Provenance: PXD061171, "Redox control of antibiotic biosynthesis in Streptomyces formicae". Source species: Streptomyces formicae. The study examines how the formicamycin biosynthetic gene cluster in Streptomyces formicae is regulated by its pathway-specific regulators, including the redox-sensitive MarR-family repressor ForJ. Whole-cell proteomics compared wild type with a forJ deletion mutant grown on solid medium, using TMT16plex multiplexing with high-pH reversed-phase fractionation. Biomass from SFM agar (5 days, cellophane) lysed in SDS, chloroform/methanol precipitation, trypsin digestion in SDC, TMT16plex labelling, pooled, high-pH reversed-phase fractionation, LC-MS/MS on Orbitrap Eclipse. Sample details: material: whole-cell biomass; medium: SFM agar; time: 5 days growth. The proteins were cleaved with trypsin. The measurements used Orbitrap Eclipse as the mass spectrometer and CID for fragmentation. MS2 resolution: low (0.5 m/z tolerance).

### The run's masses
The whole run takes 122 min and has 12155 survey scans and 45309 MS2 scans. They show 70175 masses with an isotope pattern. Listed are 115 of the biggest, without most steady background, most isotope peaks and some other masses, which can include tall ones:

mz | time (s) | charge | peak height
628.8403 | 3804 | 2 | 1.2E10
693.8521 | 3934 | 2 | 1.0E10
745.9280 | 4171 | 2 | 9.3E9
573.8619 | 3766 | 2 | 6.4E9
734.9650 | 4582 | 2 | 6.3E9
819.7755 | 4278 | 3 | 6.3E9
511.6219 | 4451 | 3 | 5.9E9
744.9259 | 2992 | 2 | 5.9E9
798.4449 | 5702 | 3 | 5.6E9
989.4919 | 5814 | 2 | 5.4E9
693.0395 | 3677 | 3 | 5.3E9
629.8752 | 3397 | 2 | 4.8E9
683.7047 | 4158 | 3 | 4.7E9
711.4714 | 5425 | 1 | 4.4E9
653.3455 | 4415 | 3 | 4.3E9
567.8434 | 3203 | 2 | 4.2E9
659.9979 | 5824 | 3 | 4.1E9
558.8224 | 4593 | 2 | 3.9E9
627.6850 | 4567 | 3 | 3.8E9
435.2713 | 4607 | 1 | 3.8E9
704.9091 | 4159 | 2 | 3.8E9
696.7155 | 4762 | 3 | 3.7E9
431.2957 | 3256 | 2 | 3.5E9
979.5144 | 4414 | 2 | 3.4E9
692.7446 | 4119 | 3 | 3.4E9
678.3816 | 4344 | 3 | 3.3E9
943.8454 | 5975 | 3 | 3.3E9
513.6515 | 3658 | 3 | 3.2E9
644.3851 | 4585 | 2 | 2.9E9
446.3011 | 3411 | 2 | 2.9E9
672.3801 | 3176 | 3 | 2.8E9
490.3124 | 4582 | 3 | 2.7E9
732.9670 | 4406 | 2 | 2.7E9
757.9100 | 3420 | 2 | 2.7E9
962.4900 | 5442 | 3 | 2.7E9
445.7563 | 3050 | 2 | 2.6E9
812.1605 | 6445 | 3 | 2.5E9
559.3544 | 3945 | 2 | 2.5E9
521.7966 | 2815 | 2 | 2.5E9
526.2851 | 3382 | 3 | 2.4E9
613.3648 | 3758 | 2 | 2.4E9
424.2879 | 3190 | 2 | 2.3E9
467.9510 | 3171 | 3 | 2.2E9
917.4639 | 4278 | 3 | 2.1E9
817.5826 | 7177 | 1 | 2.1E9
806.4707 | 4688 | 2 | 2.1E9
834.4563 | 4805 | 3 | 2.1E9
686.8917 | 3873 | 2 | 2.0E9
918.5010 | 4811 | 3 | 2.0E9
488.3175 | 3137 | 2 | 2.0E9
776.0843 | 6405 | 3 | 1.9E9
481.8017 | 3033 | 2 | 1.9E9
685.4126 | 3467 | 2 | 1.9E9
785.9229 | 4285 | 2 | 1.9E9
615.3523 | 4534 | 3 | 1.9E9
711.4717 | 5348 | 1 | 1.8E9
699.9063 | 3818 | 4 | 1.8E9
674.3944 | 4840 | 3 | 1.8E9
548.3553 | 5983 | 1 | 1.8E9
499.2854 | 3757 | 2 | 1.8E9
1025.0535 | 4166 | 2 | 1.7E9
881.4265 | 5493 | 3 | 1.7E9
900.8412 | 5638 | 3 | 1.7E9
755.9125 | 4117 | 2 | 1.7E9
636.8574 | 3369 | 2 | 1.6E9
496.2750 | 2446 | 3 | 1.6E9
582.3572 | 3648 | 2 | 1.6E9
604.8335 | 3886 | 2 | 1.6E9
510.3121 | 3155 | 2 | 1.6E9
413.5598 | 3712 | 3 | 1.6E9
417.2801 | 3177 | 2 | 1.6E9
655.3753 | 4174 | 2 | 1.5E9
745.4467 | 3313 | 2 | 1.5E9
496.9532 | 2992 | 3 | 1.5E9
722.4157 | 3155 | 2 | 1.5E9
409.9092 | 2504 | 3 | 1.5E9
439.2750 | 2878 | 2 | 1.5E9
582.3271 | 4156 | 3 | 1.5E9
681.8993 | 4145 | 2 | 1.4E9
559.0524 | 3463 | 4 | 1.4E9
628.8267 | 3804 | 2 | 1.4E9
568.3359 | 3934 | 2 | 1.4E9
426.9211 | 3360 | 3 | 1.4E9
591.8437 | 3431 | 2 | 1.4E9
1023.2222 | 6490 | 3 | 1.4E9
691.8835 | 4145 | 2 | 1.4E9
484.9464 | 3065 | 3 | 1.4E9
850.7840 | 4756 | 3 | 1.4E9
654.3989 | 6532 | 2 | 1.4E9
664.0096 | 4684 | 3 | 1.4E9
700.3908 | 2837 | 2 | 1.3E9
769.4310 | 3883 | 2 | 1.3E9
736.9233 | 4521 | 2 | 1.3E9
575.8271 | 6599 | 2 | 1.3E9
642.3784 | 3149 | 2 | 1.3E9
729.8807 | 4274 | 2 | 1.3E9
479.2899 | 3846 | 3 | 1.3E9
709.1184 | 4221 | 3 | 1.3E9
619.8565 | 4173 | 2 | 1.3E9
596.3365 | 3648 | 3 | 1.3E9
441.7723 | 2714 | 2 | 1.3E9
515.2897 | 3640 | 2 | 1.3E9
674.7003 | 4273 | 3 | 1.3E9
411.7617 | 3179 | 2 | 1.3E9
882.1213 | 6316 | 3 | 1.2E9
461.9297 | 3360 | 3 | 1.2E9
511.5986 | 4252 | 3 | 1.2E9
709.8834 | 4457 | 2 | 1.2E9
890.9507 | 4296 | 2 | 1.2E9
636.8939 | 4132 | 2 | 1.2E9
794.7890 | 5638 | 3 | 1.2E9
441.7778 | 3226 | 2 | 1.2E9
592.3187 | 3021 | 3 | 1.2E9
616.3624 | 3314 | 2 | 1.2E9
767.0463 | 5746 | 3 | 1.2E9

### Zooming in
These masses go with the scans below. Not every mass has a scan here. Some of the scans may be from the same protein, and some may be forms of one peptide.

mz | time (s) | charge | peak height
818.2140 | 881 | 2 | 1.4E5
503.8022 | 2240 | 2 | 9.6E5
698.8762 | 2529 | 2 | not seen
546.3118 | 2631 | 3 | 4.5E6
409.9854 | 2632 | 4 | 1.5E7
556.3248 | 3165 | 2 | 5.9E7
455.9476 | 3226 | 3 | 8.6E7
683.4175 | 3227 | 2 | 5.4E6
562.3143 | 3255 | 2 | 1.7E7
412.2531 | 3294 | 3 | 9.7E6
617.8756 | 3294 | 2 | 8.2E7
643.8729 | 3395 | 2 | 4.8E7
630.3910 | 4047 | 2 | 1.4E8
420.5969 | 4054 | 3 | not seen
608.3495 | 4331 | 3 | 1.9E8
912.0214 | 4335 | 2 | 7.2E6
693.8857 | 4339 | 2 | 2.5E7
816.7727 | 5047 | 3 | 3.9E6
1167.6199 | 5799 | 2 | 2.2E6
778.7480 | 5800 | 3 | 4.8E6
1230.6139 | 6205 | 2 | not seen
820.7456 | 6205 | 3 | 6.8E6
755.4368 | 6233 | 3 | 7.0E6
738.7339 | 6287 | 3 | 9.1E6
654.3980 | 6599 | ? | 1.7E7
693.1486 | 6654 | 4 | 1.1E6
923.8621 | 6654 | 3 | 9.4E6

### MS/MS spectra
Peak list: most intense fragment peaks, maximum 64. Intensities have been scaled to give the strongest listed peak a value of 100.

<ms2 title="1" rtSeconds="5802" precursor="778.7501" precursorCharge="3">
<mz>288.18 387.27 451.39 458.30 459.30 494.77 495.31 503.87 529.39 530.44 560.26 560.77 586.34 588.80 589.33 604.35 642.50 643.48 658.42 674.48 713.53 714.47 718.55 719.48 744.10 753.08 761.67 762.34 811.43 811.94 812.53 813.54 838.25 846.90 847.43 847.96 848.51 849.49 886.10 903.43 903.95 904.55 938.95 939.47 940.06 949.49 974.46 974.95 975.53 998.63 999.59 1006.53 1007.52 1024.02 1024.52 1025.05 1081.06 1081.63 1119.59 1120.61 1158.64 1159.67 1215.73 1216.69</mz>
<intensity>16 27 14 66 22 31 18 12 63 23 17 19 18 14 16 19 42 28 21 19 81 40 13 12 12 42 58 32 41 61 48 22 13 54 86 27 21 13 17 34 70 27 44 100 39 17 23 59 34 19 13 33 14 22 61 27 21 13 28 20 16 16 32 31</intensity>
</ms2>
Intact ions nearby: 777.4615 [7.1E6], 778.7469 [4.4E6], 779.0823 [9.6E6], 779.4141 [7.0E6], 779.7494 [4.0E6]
Assignment: [+304.2071]-EVADETGLGC[+57.0215]DAVALAAVLR
Estimated confidence: 0.99
Source protein: L-fuco-beta-pyranose dehydrogenase (KY5_1356c, A0A291Q4I1)
Fragment ions: y2 at 288.18 | y3 at 387.27 | y4 at 458.30 | y5 at 529.39 | y6 at 642.50 | y7 at 713.53 | y8 at 812.53 | y10 at 998.63 | y12 at 1215.73 | y15++ at 744.10 | b3 at 604.35 | b6 at 949.49 | b7 at 1006.53 | b8 at 1119.59 | b12++ at 762.34 | b13++ at 811.43 | b14++ at 846.90 | b15++ at 903.43 | b16++ at 938.95 | b17++ at 974.95 | b18++ at 1024.02 | b3-H2O at 586.34 | b12-H2O++ at 753.08 | y11 or b9-H2O at 1158.64 | y4 13C at 459.30 | y5 13C at 530.44 | y7 13C at 714.47 | y8 13C at 813.54 | y10 13C at 999.59 | b7 13C at 1007.52 | b8 13C at 1120.61 | y12 13C at 1216.69

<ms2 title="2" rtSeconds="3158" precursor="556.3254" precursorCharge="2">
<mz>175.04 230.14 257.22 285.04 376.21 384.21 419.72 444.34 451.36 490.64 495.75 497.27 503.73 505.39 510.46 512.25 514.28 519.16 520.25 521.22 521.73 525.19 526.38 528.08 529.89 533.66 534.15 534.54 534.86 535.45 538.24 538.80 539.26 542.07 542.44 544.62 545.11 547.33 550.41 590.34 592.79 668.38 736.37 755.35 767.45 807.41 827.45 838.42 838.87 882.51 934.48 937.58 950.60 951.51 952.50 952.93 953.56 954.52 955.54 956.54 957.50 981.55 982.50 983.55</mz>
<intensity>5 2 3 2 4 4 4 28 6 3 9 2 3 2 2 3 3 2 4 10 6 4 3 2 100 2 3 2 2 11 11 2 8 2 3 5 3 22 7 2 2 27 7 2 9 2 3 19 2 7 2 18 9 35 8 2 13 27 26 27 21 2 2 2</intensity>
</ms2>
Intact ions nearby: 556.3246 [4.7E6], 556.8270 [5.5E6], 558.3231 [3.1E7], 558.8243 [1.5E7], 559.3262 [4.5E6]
Assignment: [+304.2071]-AYEVAVR
Estimated confidence: 0.99
Source protein: Gluconolactonase (KY5_6809, A0A291QJX4)
Fragment ions: y1 at 175.04 | y4 at 444.34 | y6 at 736.37 | b1 at 376.21 | b3 at 668.38 | b4 at 767.45 | b5 at 838.42 | b6 at 937.58 | y2-NH3 at 257.22 | b2-H2O at 521.22 | precursor-H2O++ at 547.33

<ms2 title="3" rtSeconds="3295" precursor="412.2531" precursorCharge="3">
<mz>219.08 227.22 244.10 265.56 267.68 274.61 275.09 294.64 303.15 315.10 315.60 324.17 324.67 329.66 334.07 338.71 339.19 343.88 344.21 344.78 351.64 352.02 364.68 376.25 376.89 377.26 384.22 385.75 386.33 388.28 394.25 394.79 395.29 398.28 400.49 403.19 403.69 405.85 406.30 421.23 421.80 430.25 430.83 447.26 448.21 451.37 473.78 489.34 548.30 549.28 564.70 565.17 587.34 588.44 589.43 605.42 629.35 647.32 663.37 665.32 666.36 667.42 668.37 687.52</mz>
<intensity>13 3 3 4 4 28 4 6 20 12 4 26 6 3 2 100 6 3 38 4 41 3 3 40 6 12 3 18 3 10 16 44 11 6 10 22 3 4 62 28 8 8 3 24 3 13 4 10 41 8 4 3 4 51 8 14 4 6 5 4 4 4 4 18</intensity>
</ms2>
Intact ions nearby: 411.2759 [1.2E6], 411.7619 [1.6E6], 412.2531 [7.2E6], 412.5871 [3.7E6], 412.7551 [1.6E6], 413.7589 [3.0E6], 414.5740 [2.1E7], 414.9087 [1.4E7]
Assignment: [+304.2071]-ALVVTASNR
Estimated confidence: 0.99
Source protein: Molybdenum cofactor biosynthesis protein MoaB (KY5_3380c, A0A291QA10)
Fragment ions: y4 at 447.26 | y5 at 548.30 | y5++ at 274.61 | y6 at 647.32 | y6++ at 324.17 | b2 at 489.34 | b3 at 588.44 | b4 at 687.52 | b4++ at 344.21 | b5++ at 394.79 | b5-H2O++ at 385.75 | y3 or b1 at 376.25 | y8-H2O++ or b6-H2O++ at 421.23 | precursor-H2O+++ at 406.30 | y4 13C at 448.21 | y5 13C at 549.28 | b3 13C at 589.43

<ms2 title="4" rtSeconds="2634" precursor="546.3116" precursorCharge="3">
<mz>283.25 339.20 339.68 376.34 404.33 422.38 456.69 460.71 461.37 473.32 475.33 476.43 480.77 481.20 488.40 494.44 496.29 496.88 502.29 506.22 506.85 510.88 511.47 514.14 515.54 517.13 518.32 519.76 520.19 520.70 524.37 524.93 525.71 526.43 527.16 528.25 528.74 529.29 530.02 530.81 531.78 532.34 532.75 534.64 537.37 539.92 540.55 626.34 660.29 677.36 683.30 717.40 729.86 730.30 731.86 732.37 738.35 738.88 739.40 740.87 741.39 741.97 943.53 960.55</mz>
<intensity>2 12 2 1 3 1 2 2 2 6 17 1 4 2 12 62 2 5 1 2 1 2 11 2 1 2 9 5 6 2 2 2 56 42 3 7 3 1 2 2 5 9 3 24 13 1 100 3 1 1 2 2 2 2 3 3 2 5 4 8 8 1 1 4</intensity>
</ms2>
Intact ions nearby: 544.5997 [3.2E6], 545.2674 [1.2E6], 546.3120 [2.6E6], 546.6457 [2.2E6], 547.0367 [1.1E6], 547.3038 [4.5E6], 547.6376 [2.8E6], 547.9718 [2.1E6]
Assignment: [+304.2071]-RTDGSVAAFRPR
Estimated confidence: 0.99
Source protein: Branched-chain-amino-acid aminotransferase (KY5_0495, A0A291Q1W0)
Fragment ions: y9 at 960.55 | y9++ at 480.77 | b3++ at 339.20 | b8++ at 531.78 | b11++ at 731.86 | b11+++ at 488.40 | precursor-H2O+++ at 540.55

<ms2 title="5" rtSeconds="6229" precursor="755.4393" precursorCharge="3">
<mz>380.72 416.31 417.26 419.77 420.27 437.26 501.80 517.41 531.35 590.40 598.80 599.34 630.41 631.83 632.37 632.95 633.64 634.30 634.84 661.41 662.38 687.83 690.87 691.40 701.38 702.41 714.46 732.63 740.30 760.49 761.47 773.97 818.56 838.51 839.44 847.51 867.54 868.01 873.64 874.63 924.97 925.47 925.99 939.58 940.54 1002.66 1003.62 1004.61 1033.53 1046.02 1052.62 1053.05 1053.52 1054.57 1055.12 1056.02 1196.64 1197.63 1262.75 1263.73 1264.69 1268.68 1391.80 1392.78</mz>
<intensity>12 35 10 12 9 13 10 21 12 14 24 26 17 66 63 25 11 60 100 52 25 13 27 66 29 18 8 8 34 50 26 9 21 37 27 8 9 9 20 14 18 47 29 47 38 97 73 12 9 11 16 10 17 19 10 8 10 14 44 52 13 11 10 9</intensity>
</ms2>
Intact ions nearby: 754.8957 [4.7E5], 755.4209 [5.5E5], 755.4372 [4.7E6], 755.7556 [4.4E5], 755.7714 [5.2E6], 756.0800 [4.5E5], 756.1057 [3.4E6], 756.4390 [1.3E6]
Assignment: [+304.2071]-DGIAVLEPLLTHAVDQLR
Estimated confidence: 0.99
Source protein: Molybdenum cofactor biosynthesis protein MoaB (KY5_3380c, A0A291QA10)
Fragment ions: y3 at 416.31 | y4 at 531.35 | y5 at 630.41 | y6 at 701.38 | y7 at 838.51 | y7++ at 419.77 | y8 at 939.58 | y9 at 1052.62 | y11 at 1262.75 | y11++ at 631.83 | y12 at 1391.80 | b1 at 420.27 | b3 at 590.40 | b4 at 661.41 | b5 at 760.49 | b6 at 873.64 | b7 at 1002.66 | b14++ at 868.01 | b15++ at 925.47 | y3 13C at 417.26 | b4 13C at 662.38 | b5 13C at 761.47 | b6 13C at 874.63 | b7 13C at 1003.62 | y12 13C at 1392.78

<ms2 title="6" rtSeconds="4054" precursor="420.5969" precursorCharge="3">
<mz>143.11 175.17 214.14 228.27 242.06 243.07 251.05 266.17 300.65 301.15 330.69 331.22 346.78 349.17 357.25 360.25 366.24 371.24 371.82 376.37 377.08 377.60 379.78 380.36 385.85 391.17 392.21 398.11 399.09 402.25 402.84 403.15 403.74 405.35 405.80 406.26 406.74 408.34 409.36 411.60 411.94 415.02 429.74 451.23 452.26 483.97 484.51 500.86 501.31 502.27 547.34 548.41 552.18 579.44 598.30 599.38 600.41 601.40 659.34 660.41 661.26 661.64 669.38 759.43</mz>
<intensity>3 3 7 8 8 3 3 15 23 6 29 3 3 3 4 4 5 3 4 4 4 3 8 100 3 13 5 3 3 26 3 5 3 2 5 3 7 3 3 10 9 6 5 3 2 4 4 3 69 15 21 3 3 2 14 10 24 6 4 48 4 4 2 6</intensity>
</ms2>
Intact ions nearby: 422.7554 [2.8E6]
Assignment: [+304.2071]-AGGGLVVNLR
Estimated confidence: 0.99
Source protein: Gluconolactonase (KY5_6809, A0A291QJX4)
Fragment ions: y1 at 175.17 | y3 at 402.25 | y4 at 501.31 | y5 at 600.41 | y5++ at 300.65 | y6++ at 357.25 | y7++ at 385.85 | b4 at 547.34 | b5 at 660.41 | b5++ at 330.69 | b6 at 759.43 | b6++ at 380.36 | y4 13C at 502.27 | b4 13C at 548.41 | y5 13C at 601.40 | b5 13C at 661.26

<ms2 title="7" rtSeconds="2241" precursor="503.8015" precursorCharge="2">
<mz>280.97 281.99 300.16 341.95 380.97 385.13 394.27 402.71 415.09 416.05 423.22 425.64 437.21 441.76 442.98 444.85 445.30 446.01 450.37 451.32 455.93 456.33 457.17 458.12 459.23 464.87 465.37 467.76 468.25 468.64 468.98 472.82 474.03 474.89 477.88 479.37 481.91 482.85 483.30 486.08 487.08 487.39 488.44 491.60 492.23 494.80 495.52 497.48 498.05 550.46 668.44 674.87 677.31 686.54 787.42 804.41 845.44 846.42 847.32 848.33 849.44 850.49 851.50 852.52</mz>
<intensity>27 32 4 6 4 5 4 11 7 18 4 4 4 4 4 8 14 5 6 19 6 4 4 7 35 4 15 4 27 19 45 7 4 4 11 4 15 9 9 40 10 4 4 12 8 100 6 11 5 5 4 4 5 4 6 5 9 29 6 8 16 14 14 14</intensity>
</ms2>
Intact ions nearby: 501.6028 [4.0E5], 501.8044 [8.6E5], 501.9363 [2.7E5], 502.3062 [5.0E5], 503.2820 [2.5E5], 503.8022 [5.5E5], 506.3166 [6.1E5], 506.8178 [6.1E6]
Assignment: not identified

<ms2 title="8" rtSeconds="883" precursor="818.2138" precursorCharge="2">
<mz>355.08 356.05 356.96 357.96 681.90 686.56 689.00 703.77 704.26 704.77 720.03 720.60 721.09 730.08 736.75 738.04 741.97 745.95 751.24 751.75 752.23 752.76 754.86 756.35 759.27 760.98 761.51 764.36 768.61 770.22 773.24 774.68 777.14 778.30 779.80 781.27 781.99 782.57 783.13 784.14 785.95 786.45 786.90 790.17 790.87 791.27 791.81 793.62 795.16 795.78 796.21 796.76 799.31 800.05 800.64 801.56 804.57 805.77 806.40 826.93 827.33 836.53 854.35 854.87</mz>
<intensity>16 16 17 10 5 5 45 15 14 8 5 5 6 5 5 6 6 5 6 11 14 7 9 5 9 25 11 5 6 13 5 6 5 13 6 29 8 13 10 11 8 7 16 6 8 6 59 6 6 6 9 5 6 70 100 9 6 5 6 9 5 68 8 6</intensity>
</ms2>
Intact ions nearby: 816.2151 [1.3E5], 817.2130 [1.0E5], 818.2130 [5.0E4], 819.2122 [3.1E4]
Assignment: unassigned

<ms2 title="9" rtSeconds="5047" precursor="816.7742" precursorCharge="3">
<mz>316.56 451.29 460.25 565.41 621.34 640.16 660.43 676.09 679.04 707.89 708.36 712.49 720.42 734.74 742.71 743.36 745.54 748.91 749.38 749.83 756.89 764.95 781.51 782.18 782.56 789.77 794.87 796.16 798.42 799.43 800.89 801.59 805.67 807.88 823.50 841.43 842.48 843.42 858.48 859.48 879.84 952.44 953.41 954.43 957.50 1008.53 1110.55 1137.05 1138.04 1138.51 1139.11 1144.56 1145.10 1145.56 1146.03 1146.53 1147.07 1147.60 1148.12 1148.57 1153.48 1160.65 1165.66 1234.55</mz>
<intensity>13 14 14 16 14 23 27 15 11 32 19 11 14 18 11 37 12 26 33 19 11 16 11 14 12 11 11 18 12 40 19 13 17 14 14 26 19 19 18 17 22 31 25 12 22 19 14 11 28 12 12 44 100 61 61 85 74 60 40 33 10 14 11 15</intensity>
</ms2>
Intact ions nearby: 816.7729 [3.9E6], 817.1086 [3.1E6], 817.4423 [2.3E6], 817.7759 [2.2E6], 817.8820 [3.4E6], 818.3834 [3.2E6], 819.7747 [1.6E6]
Assignment: [+304.2071]-ELLYEVNLAQLPEGDRER
Estimated confidence: 0.99
Source protein: histidine kinase (KY5_1134c, A0A291Q3G5)
Fragment ions: y3 at 460.25 | y7 at 858.48 | y13++ at 749.38 | y17++ at 1008.53 | b3 at 660.43 | b4 at 823.50 | b5 at 952.44 | b7 at 1165.66 | b11++ at 796.16 | y7-NH3 at 841.43

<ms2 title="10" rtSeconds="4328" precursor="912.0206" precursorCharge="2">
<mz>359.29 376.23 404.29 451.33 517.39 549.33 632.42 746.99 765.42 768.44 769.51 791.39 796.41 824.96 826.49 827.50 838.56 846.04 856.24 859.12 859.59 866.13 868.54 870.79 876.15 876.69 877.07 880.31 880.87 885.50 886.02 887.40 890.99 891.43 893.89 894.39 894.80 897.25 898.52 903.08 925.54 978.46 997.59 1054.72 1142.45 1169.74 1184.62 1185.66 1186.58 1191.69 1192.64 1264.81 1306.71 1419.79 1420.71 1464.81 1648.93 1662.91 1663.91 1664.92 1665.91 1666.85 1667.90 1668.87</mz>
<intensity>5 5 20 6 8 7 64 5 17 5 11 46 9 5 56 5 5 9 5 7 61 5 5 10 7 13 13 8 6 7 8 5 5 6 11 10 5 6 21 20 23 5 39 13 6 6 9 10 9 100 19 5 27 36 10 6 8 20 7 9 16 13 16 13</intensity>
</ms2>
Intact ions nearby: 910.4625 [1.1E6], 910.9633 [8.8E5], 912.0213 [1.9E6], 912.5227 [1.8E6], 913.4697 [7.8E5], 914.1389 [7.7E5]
Assignment: [+304.2071]-VIDHEVPGIAEAIR
Estimated confidence: 0.99
Source protein: Molybdenum cofactor biosynthesis protein MoaB (KY5_3380c, A0A291QA10)
Fragment ions: y3 at 359.29 | y8 at 826.49 | y9 at 925.54 | y10 at 1054.72 | y11 at 1191.69 | y12 at 1306.71 | y13 at 1419.79 | b1 at 404.29 | b2 at 517.39 | b3 at 632.42 | b4 at 769.51 | b5 at 898.52 | b6 at 997.59 | b9 at 1264.81 | b11 at 1464.81 | b12++ at 768.44 | b13 at 1648.93 | b13++ at 824.96 | a1 at 376.23 | precursor-H2O++ at 903.08 | y8 13C at 827.50 | y11 13C at 1192.64 | y13 13C at 1420.71

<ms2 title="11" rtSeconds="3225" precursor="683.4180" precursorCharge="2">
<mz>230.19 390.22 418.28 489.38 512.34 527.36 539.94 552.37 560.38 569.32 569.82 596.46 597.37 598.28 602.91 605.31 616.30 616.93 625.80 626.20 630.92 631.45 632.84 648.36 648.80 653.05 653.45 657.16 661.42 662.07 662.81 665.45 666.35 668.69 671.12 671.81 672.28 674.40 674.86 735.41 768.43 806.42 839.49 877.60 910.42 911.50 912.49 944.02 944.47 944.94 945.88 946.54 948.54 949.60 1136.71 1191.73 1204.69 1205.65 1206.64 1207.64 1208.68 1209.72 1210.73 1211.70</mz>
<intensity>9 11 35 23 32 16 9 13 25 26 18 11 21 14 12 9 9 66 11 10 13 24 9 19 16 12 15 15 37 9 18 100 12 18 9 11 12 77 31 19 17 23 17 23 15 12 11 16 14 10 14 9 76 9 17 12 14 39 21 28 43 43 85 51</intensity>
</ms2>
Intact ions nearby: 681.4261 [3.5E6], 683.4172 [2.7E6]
Assignment: [+304.2071]-LAAAHAPAALR
Estimated confidence: 0.99
Source protein: L-fuco-beta-pyranose dehydrogenase (KY5_1356c, A0A291Q4I1)
Fragment ions: y5 at 527.36 | y7 at 735.41 | y8 at 806.42 | y9 at 877.60 | y10 at 948.54 | b1 at 418.28 | b2 at 489.38 | b3 at 560.38 | b4 at 631.45 | b5 at 768.43 | b6 at 839.49 | b10 at 1191.73 | a1 at 390.22 | precursor-H2O++ at 674.40 | y10 13C at 949.60

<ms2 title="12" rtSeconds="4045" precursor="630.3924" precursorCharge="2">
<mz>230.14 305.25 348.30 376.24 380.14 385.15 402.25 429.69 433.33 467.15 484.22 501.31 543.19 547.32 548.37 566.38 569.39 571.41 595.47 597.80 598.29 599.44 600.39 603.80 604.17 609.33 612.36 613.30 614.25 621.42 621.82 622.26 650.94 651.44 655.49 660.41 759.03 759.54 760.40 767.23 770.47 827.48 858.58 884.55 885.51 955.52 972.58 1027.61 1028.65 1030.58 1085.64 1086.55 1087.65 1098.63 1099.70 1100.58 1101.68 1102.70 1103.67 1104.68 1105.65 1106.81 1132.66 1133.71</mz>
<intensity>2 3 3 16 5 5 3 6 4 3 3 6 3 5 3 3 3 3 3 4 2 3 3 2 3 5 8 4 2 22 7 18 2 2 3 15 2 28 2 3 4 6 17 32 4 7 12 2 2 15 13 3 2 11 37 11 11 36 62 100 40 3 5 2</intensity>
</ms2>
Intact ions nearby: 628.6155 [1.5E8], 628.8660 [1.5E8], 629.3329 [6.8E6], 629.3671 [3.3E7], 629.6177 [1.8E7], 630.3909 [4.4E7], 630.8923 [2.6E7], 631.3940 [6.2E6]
The same neutral mass as scan 6, at another charge and at about the same time. Shared peaks include that scan's b4, b5, b6, y3, y4 and y5.
Assignment: [+304.2071]-AGGGLVVNLR
Estimated confidence: 0.99
Source protein: Gluconolactonase (KY5_6809, A0A291QJX4)
Fragment ions: y3 at 402.25 | y4 at 501.31 | y5 at 600.39 | y7 at 770.47 | y8 at 827.48 | y9 at 884.55 | b1 at 376.24 | b2 at 433.33 | b4 at 547.32 | b5 at 660.41 | b6 at 759.54 | b7 at 858.58 | b8 at 972.58 | b9 at 1085.64 | y4-NH3 at 484.22 | b8-NH3 at 955.52 | a1 at 348.30 | precursor-H2O++ at 621.42 | b6 13C at 760.40 | y9 13C at 885.51 | b9 13C at 1086.55

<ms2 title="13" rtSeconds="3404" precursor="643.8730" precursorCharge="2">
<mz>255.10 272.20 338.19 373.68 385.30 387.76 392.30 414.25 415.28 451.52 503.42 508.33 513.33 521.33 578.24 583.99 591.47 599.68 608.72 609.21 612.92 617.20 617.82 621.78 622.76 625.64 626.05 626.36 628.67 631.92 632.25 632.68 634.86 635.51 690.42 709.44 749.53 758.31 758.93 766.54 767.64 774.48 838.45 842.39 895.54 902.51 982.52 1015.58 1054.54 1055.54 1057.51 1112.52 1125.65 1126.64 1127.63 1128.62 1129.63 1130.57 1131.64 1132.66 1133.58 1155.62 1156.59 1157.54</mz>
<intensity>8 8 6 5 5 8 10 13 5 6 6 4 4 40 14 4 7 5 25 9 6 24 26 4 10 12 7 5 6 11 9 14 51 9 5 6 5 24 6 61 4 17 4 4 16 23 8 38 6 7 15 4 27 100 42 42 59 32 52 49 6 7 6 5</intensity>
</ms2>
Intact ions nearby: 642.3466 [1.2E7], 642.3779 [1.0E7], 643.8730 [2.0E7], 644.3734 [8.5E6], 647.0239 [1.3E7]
Assignment: [+304.2071]-SEGPVQLPR
Estimated confidence: 0.99
Source protein: histidine kinase (KY5_1134c, A0A291Q3G5)
Fragment ions: y2 at 272.20 | y3 at 385.30 | y4 at 513.33 | y6 at 709.44 | y7 at 766.54 | y8 at 895.54 | b1 at 392.30 | b2 at 521.33 | b3 at 578.24 | b5 at 774.48 | b6 at 902.51 | b7 at 1015.58 | b8 at 1112.52 | y2-NH3 at 255.10 | y7-NH3 at 749.53 | b2-H2O at 503.42 | precursor-H2O++ at 634.86 | y7 13C at 767.64

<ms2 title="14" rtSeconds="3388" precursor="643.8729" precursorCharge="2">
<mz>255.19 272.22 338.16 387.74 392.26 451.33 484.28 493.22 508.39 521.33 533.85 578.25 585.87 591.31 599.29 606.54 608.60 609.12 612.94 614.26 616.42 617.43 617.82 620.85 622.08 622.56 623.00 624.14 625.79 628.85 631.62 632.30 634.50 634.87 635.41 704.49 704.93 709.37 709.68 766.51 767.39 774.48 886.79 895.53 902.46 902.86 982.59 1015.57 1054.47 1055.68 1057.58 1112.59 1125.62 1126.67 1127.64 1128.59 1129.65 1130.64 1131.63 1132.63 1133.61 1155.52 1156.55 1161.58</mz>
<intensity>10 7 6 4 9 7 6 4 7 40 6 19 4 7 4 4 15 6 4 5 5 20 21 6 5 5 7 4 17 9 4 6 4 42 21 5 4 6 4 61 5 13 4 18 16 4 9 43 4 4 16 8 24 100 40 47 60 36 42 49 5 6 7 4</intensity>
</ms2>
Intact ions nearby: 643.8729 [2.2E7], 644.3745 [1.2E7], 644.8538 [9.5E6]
The same precursor as scan 13 and at about the same time. The peaks in common include scan 13's b5, b6, b7, b8, y2, y6, y7 and y8.
Assignment: [+304.2071]-SEGPVQLPR
Estimated confidence: 0.99
Source protein: histidine kinase (KY5_1134c, A0A291Q3G5)
Fragment ions: y2 at 272.22 | y6 at 709.37 | y7 at 766.51 | y8 at 895.53 | b1 at 392.26 | b2 at 521.33 | b3 at 578.25 | b5 at 774.48 | b6 at 902.46 | b7 at 1015.57 | b8 at 1112.59 | y2-NH3 at 255.19 | a2 at 493.22 | precursor-H2O++ at 634.87 | y7 13C at 767.39

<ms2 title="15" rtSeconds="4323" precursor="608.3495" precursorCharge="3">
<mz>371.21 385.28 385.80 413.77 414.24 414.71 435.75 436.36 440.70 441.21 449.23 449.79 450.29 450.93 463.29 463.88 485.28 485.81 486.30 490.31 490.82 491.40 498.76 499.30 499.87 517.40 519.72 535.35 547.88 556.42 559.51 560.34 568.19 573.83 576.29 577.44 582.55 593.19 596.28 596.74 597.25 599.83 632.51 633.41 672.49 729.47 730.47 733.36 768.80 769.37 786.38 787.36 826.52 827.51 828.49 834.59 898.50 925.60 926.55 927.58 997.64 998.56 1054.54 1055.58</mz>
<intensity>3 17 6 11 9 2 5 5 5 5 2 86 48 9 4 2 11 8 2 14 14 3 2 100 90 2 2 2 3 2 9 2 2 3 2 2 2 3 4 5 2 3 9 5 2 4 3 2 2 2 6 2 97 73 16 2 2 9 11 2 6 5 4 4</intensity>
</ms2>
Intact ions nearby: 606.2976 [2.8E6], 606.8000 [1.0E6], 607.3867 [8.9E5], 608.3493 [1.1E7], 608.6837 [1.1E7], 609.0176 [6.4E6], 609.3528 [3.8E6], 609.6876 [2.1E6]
The same neutral mass as scan 10, in a different charge state and at about the same time. Shared peaks include scan 10's b2, b3, b5, b6, y8 and y9.
Assignment: [+304.2071]-VIDHEVPGIAEAIR
Estimated confidence: 0.99
Source protein: Molybdenum cofactor biosynthesis protein MoaB (KY5_3380c, A0A291QA10)
Fragment ions: y5 at 559.51 | y6 at 672.49 | y7 at 729.47 | y8 at 826.52 | y8++ at 413.77 | y9 at 925.60 | y9++ at 463.29 | b2 at 517.40 | b3 at 632.51 | b4++ at 385.28 | b5 at 898.50 | b5++ at 449.79 | b6 at 997.64 | b6++ at 499.30 | b7++ at 547.88 | b6-H2O++ at 490.31 | y5 13C at 560.34

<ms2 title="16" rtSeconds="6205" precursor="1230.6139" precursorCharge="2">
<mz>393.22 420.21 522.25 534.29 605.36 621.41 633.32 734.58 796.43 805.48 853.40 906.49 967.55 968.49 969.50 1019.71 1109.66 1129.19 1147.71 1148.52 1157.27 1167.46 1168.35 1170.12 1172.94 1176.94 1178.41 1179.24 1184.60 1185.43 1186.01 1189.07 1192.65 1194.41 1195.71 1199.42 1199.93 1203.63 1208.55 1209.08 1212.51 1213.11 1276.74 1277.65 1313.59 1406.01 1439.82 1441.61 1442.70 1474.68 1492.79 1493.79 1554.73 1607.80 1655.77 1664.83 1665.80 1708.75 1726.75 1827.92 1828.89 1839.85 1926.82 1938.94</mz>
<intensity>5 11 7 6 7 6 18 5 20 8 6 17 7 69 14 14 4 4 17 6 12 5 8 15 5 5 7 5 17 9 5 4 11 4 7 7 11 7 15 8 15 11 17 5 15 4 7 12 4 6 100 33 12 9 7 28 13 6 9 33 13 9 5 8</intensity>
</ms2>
Assignment: [+304.2071]-DNVYGDSEEQLTALVEAFR
Estimated confidence: 0.99
Source protein: histidine kinase (KY5_1134c, A0A291Q3G5)
Fragment ions: y3 at 393.22 | y4 at 522.25 | y5 at 621.41 | y6 at 734.58 | y7 at 805.48 | y8 at 906.49 | y9 at 1019.71 | y10 at 1147.71 | y11 at 1276.74 | y13 at 1492.79 | y14 at 1607.80 | y15 at 1664.83 | y16 at 1827.92 | y17 at 1926.82 | b1 at 420.21 | b2 at 534.29 | b3 at 633.32 | b4 at 796.43 | b5 at 853.40 | b6 at 968.49 | b8 at 1184.60 | b9 at 1313.59 | b10 at 1441.61 | b11 at 1554.73 | b12 at 1655.77 | b13 at 1726.75 | b14 at 1839.85 | b15 at 1938.94 | y13-H2O at 1474.68 | b8-NH3 at 1167.46 | b13-H2O at 1708.75 | a3 at 605.36 | b6 13C at 969.50 | y10 13C at 1148.52 | b8 13C at 1185.43 | y11 13C at 1277.65 | b10 13C at 1442.70 | y13 13C at 1493.79 | y15 13C at 1665.80 | y16 13C at 1828.89

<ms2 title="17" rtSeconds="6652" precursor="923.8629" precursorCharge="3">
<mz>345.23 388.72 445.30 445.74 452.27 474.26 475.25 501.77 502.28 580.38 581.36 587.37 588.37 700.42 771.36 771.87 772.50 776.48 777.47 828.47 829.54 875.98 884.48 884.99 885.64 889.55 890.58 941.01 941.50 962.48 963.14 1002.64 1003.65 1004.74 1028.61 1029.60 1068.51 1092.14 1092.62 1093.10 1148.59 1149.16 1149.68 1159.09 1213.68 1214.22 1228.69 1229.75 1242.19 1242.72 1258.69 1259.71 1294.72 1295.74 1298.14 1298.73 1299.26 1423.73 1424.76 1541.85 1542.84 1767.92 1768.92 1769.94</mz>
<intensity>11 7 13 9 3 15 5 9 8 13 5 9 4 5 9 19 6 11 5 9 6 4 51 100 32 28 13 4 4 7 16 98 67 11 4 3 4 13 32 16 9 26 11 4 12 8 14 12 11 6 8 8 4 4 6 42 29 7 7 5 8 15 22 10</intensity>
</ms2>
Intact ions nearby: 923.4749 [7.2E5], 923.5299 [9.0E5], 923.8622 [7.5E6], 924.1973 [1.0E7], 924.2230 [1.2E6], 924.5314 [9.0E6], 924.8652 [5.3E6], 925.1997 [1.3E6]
Assignment: [+304.2071]-FQPVLIPEPSVTETVQILEGLR
Estimated confidence: 0.99
Source protein: ATP-dependent Clp protease ATP-binding subunit ClpA (KY5_7762c, A0A291QLR8)
Fragment ions: y3 at 345.23 | y4 at 474.26 | y5 at 587.37 | y6 at 700.42 | y7 at 828.47 | y9 at 1028.61 | y11 at 1258.69 | y14 at 1541.85 | y14++ at 771.87 | y16 at 1767.92 | y16++ at 884.48 | y17++ at 941.50 | b1 at 452.27 | b2 at 580.38 | b4 at 776.48 | b4++ at 388.72 | b5 at 889.55 | b5++ at 445.30 | b6 at 1002.64 | b8 at 1228.69 | b17++ at 1092.14 | b18++ at 1148.59 | b19++ at 1213.68 | b20++ at 1242.19 | b21++ at 1298.73 | b15-H2O++ at 962.48 | y4 13C at 475.25 | b2 13C at 581.36 | y5 13C at 588.37 | b4 13C at 777.47 | b5 13C at 890.58 | b6 13C at 1003.65 | y9 13C at 1029.60 | b8 13C at 1229.75

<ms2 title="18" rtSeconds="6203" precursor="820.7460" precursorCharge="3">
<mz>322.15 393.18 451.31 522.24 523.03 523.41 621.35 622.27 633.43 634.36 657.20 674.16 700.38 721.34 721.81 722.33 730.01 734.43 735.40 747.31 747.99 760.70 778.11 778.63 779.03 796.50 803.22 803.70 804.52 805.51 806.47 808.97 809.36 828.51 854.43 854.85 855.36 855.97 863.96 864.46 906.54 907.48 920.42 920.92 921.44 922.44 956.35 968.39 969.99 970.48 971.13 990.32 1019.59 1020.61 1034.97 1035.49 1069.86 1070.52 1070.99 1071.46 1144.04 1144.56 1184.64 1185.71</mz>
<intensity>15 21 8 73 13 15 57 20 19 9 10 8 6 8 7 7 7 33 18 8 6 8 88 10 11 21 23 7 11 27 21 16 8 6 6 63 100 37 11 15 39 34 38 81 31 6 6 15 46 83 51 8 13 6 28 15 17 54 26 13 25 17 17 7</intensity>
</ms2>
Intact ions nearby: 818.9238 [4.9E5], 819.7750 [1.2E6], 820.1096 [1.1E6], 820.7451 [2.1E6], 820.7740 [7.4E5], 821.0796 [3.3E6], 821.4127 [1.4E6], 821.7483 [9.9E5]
The same neutral mass as scan 16, in a different charge state and at about the same time. The peaks in common include scan 16's b8, y3, y4, y5, y6, y7, y8 and y9.
Assignment: [+304.2071]-DNVYGDSEEQLTALVEAFR
Estimated confidence: 0.99
Source protein: histidine kinase (KY5_1134c, A0A291Q3G5)
Fragment ions: y2 at 322.15 | y3 at 393.18 | y4 at 522.24 | y5 at 621.35 | y6 at 734.43 | y7 at 805.51 | y8 at 906.54 | y9 at 1019.59 | y13++ at 747.31 | y14++ at 804.52 | b3 at 633.43 | b4 at 796.50 | b6 at 968.39 | b8 at 1184.64 | b9++ at 657.20 | b10++ at 721.34 | b11++ at 778.11 | b12++ at 828.51 | b13++ at 863.96 | b14++ at 920.92 | b15++ at 970.48 | b16++ at 1034.97 | b17++ at 1070.52 | b18++ at 1144.04 | b13-H2O++ at 854.85 | y5 13C at 622.27 | b3 13C at 634.36 | y6 13C at 735.40 | y9 13C at 1020.61 | b8 13C at 1185.71

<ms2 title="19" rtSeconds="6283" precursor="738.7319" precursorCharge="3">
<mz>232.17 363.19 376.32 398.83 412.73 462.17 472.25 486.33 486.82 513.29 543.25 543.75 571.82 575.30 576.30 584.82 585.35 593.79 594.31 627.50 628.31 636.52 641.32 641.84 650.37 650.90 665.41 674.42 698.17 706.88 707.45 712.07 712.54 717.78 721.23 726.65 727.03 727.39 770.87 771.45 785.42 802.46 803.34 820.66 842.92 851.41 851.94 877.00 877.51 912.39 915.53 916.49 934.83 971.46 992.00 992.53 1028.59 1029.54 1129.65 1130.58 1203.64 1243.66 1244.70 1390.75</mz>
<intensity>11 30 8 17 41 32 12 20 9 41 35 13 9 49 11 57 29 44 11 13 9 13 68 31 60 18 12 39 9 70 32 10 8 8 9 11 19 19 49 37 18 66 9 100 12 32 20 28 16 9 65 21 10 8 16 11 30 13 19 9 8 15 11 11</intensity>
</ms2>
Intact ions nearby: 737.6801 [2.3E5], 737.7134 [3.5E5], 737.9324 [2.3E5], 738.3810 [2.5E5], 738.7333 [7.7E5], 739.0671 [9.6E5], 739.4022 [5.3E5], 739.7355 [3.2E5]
Assignment: [+304.2071]-AHPDVFNTLLQVLDDGR
Estimated confidence: 0.99
Source protein: ATP-dependent Clp protease ATP-binding subunit ClpA (KY5_7762c, A0A291QLR8)
Fragment ions: y2 at 232.17 | y4 at 462.17 | y5 at 575.30 | y6 at 674.42 | y7 at 802.46 | y8 at 915.53 | y9 at 1028.59 | y10 at 1129.65 | y11 at 1243.66 | y12 at 1390.75 | y15++ at 851.41 | b1 at 376.32 | b2 at 513.29 | b4++ at 363.19 | b5++ at 412.73 | b6 at 971.46 | b6++ at 486.33 | b7++ at 543.25 | b8++ at 593.79 | b9++ at 650.37 | b10++ at 706.88 | b11++ at 770.87 | b12++ at 820.66 | b13++ at 877.00 | b14++ at 934.83 | b15++ at 992.00 | y7-NH3 at 785.42 | b8-H2O++ at 584.82 | b9-H2O++ at 641.32 | y5 13C at 576.30 | y7 13C at 803.34 | y8 13C at 916.49 | y9 13C at 1029.54 | y10 13C at 1130.58 | y11 13C at 1244.70

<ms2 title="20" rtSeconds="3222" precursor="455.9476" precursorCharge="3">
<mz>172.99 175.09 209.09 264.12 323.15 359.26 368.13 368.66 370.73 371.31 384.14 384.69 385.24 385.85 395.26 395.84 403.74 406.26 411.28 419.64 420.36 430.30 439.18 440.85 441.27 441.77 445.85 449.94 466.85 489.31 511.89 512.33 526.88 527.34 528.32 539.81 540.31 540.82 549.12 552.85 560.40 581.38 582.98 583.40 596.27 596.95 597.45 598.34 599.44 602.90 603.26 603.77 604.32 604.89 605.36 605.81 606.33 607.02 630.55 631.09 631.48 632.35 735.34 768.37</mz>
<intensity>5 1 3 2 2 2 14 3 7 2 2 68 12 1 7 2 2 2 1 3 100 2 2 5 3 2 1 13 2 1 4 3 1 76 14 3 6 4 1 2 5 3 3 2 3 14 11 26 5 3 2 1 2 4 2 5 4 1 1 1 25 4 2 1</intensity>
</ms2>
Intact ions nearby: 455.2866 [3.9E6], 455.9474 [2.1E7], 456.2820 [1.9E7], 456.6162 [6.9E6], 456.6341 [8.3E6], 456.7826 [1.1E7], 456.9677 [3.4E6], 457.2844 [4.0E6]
Same neutral mass as scan 11, at another charge and at about the same time. Shared peaks include that scan's b3, b4, y5 and y7.
Assignment: [+304.2071]-LAAAHAPAALR
Estimated confidence: 0.99
Source protein: L-fuco-beta-pyranose dehydrogenase (KY5_1356c, A0A291Q4I1)
Fragment ions: y5 at 527.34 | y6 at 598.34 | y7 at 735.34 | y7++ at 368.13 | y8++ at 403.74 | b3 at 560.40 | b4 at 631.48 | b5++ at 384.69 | b6++ at 420.36 | b9++ at 539.81 | precursor-H2O+++ at 449.94 | y5 13C at 528.32 | y6 13C at 599.44 | b4 13C at 632.35

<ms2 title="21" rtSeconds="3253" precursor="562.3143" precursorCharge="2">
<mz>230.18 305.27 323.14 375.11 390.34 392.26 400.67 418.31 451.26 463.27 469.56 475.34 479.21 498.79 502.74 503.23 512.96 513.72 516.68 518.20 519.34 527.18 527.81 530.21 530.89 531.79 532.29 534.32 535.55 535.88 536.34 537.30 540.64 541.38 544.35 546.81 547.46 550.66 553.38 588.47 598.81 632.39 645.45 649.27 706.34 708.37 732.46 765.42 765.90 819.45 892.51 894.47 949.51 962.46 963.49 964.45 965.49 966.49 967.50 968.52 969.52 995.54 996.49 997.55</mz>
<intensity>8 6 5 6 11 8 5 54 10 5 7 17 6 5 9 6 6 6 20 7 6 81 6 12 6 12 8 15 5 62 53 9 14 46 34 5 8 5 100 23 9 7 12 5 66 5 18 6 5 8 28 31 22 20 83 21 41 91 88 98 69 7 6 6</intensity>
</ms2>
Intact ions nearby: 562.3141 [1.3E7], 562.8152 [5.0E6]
Assignment: [+304.2071]-LGLGSC[+57.0215]GR
Estimated confidence: 0.99
Source protein: ABC-type xenobiotic transporter (KY5_1850, A0A291Q5Q5)
Fragment ions: y3 at 392.26 | y4 at 479.21 | y5 at 536.34 | y6 at 649.27 | y7 at 706.34 | b1 at 418.31 | b2 at 475.34 | b3 at 588.47 | b4 at 645.45 | b5 at 732.46 | b6 at 892.51 | b7 at 949.51 | y3-NH3 at 375.11 | y5-H2O at 518.20 | y6-NH3 at 632.39 | a1 at 390.34 | precursor-H2O++ at 553.38 | y5 13C at 537.30

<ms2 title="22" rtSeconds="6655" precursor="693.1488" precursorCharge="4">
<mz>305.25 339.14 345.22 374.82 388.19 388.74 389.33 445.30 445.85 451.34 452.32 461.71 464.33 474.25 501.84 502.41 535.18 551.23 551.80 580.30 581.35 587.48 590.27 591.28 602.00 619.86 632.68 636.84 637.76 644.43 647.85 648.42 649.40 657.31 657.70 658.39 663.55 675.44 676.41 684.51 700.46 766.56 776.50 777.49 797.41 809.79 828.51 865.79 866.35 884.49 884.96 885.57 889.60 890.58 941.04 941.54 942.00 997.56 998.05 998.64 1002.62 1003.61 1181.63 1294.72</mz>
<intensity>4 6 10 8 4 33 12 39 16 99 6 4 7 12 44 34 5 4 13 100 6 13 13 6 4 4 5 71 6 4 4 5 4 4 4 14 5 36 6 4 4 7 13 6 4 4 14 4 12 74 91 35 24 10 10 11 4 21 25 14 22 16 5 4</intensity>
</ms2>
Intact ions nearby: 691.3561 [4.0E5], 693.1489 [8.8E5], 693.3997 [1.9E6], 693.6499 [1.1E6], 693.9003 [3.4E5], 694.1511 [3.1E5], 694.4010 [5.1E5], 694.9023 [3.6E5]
Same neutral mass as scan 17, at another charge and at about the same time. The peaks in common include scan 17's b6, y3, y4, y5, y6, y7, y16++ and y17++.
Assignment: [+304.2071]-FQPVLIPEPSVTETVQILEGLR
Estimated confidence: 0.99
Source protein: ATP-dependent Clp protease ATP-binding subunit ClpA (KY5_7762c, A0A291QLR8)
Fragment ions: y3 at 345.22 | y4 at 474.25 | y5 at 587.48 | y6 at 700.46 | y7 at 828.51 | y8++ at 464.33 | y16++ at 884.96 | y17++ at 941.04 | y18++ at 998.05 | b1 at 452.32 | b2 at 580.30 | b4 at 776.50 | b4++ at 388.74 | b5 at 889.60 | b5++ at 445.30 | b6 at 1002.62 | b6++ at 501.84 | b2 13C at 581.35 | b4 13C at 777.49 | b5 13C at 890.58 | b6 13C at 1003.61

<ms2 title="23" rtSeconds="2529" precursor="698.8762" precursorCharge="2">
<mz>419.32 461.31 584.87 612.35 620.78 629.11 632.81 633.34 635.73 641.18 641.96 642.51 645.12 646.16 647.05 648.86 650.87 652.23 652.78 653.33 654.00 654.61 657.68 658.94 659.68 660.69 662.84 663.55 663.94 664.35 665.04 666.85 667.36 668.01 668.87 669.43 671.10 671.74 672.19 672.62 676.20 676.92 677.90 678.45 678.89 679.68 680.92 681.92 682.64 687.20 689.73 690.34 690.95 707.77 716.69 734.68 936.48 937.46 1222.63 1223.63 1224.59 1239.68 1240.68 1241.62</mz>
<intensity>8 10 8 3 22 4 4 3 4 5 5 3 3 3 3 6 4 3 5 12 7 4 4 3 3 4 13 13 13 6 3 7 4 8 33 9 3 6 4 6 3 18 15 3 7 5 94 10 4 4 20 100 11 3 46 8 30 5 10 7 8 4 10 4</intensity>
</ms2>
Assignment: [+304.2071]-RPTAC[+57.0215]AFGGR
Estimated confidence: 0.90
Source protein: Gluconolactonase (KY5_6809, A0A291QJX4)
Fragment ions: y6 at 667.36 | y9 at 936.48 | b1 at 461.31 | b9 at 1222.63 | b3-NH3 at 642.51 | precursor-H2O++ at 690.34 | y9 13C at 937.46 | b9 13C at 1223.63

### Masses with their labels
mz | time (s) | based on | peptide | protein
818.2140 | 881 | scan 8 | not assigned | -
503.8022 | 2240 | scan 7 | not assigned | -
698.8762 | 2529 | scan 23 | [+304.2071]-RPTAC[+57.0215]AFGGR | Gluconolactonase (A0A291QJX4)
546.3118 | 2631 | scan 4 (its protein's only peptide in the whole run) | [+304.2071]-RTDGSVAAFRPR | Branched-chain-amino-acid aminotransferase (A0A291Q1W0) (rests on one peptide)
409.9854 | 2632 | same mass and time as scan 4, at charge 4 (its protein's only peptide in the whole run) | [+304.2071]-RTDGSVAAFRPR | Branched-chain-amino-acid aminotransferase (A0A291Q1W0) (rests on one peptide)
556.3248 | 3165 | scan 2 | [+304.2071]-AYEVAVR | Gluconolactonase (A0A291QJX4)
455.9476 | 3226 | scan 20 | [+304.2071]-LAAAHAPAALR | L-fuco-beta-pyranose dehydrogenase (A0A291Q4I1)
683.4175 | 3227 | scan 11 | [+304.2071]-LAAAHAPAALR | L-fuco-beta-pyranose dehydrogenase (A0A291Q4I1)
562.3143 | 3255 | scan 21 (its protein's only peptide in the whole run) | [+304.2071]-LGLGSC[+57.0215]GR | ABC-type xenobiotic transporter (A0A291Q5Q5) (rests on one peptide)
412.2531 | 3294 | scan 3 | [+304.2071]-ALVVTASNR | Molybdenum cofactor biosynthesis protein MoaB (A0A291QA10)
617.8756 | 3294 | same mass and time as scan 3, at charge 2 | [+304.2071]-ALVVTASNR | Molybdenum cofactor biosynthesis protein MoaB (A0A291QA10)
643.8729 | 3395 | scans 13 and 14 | [+304.2071]-SEGPVQLPR | histidine kinase (A0A291Q3G5)
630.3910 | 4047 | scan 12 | [+304.2071]-AGGGLVVNLR | Gluconolactonase (A0A291QJX4)
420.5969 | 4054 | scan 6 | [+304.2071]-AGGGLVVNLR | Gluconolactonase (A0A291QJX4)
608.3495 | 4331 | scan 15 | [+304.2071]-VIDHEVPGIAEAIR | Molybdenum cofactor biosynthesis protein MoaB (A0A291QA10)
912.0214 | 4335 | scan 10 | [+304.2071]-VIDHEVPGIAEAIR | Molybdenum cofactor biosynthesis protein MoaB (A0A291QA10)
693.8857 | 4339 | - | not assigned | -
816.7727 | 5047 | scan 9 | [+304.2071]-ELLYEVNLAQLPEGDRER | histidine kinase (A0A291Q3G5)
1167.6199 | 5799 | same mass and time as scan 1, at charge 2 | [+304.2071]-EVADETGLGC[+57.0215]DAVALAAVLR | L-fuco-beta-pyranose dehydrogenase (A0A291Q4I1)
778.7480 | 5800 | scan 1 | [+304.2071]-EVADETGLGC[+57.0215]DAVALAAVLR | L-fuco-beta-pyranose dehydrogenase (A0A291Q4I1)
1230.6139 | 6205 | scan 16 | [+304.2071]-DNVYGDSEEQLTALVEAFR | histidine kinase (A0A291Q3G5)
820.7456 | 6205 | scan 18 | [+304.2071]-DNVYGDSEEQLTALVEAFR | histidine kinase (A0A291Q3G5)
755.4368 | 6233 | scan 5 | [+304.2071]-DGIAVLEPLLTHAVDQLR | Molybdenum cofactor biosynthesis protein MoaB (A0A291QA10)
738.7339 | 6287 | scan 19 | [+304.2071]-AHPDVFNTLLQVLDDGR | ATP-dependent Clp protease ATP-binding subunit ClpA (A0A291QLR8)
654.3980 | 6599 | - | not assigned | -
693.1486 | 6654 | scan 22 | [+304.2071]-FQPVLIPEPSVTETVQILEGLR | ATP-dependent Clp protease ATP-binding subunit ClpA (A0A291QLR8)
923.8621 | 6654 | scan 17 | [+304.2071]-FQPVLIPEPSVTETVQILEGLR | ATP-dependent Clp protease ATP-binding subunit ClpA (A0A291QLR8)

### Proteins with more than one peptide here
- Scans 1, 11 and 20: 2 peptides of L-fuco-beta-pyranose dehydrogenase (KY5_1356c, A0A291Q4I1). These scans cover residues 238-268 of its 324 residues.
- Scans 2, 6, 12 and 23: 3 peptides of Gluconolactonase (KY5_6809, A0A291QJX4). These scans cover residues 4-10, 64-73 and 235-244 of its 285 residues.
- Scans 3, 5, 10 and 15: 3 peptides of Molybdenum cofactor biosynthesis protein MoaB (KY5_3380c, A0A291QA10). These scans cover residues 6-14, 87-100 and 137-154 of its 166 residues.
- Scans 9, 13, 14, 16 and 18: 3 peptides of histidine kinase (KY5_1134c, A0A291Q3G5). These scans cover residues 110-128, 225-242 and 767-775 of its 1039 residues.
- Scans 17, 19 and 22: 2 peptides of ATP-dependent Clp protease ATP-binding subunit ClpA (KY5_7762c, A0A291QLR8). These scans cover residues 367-388 and 650-666 of its 828 residues.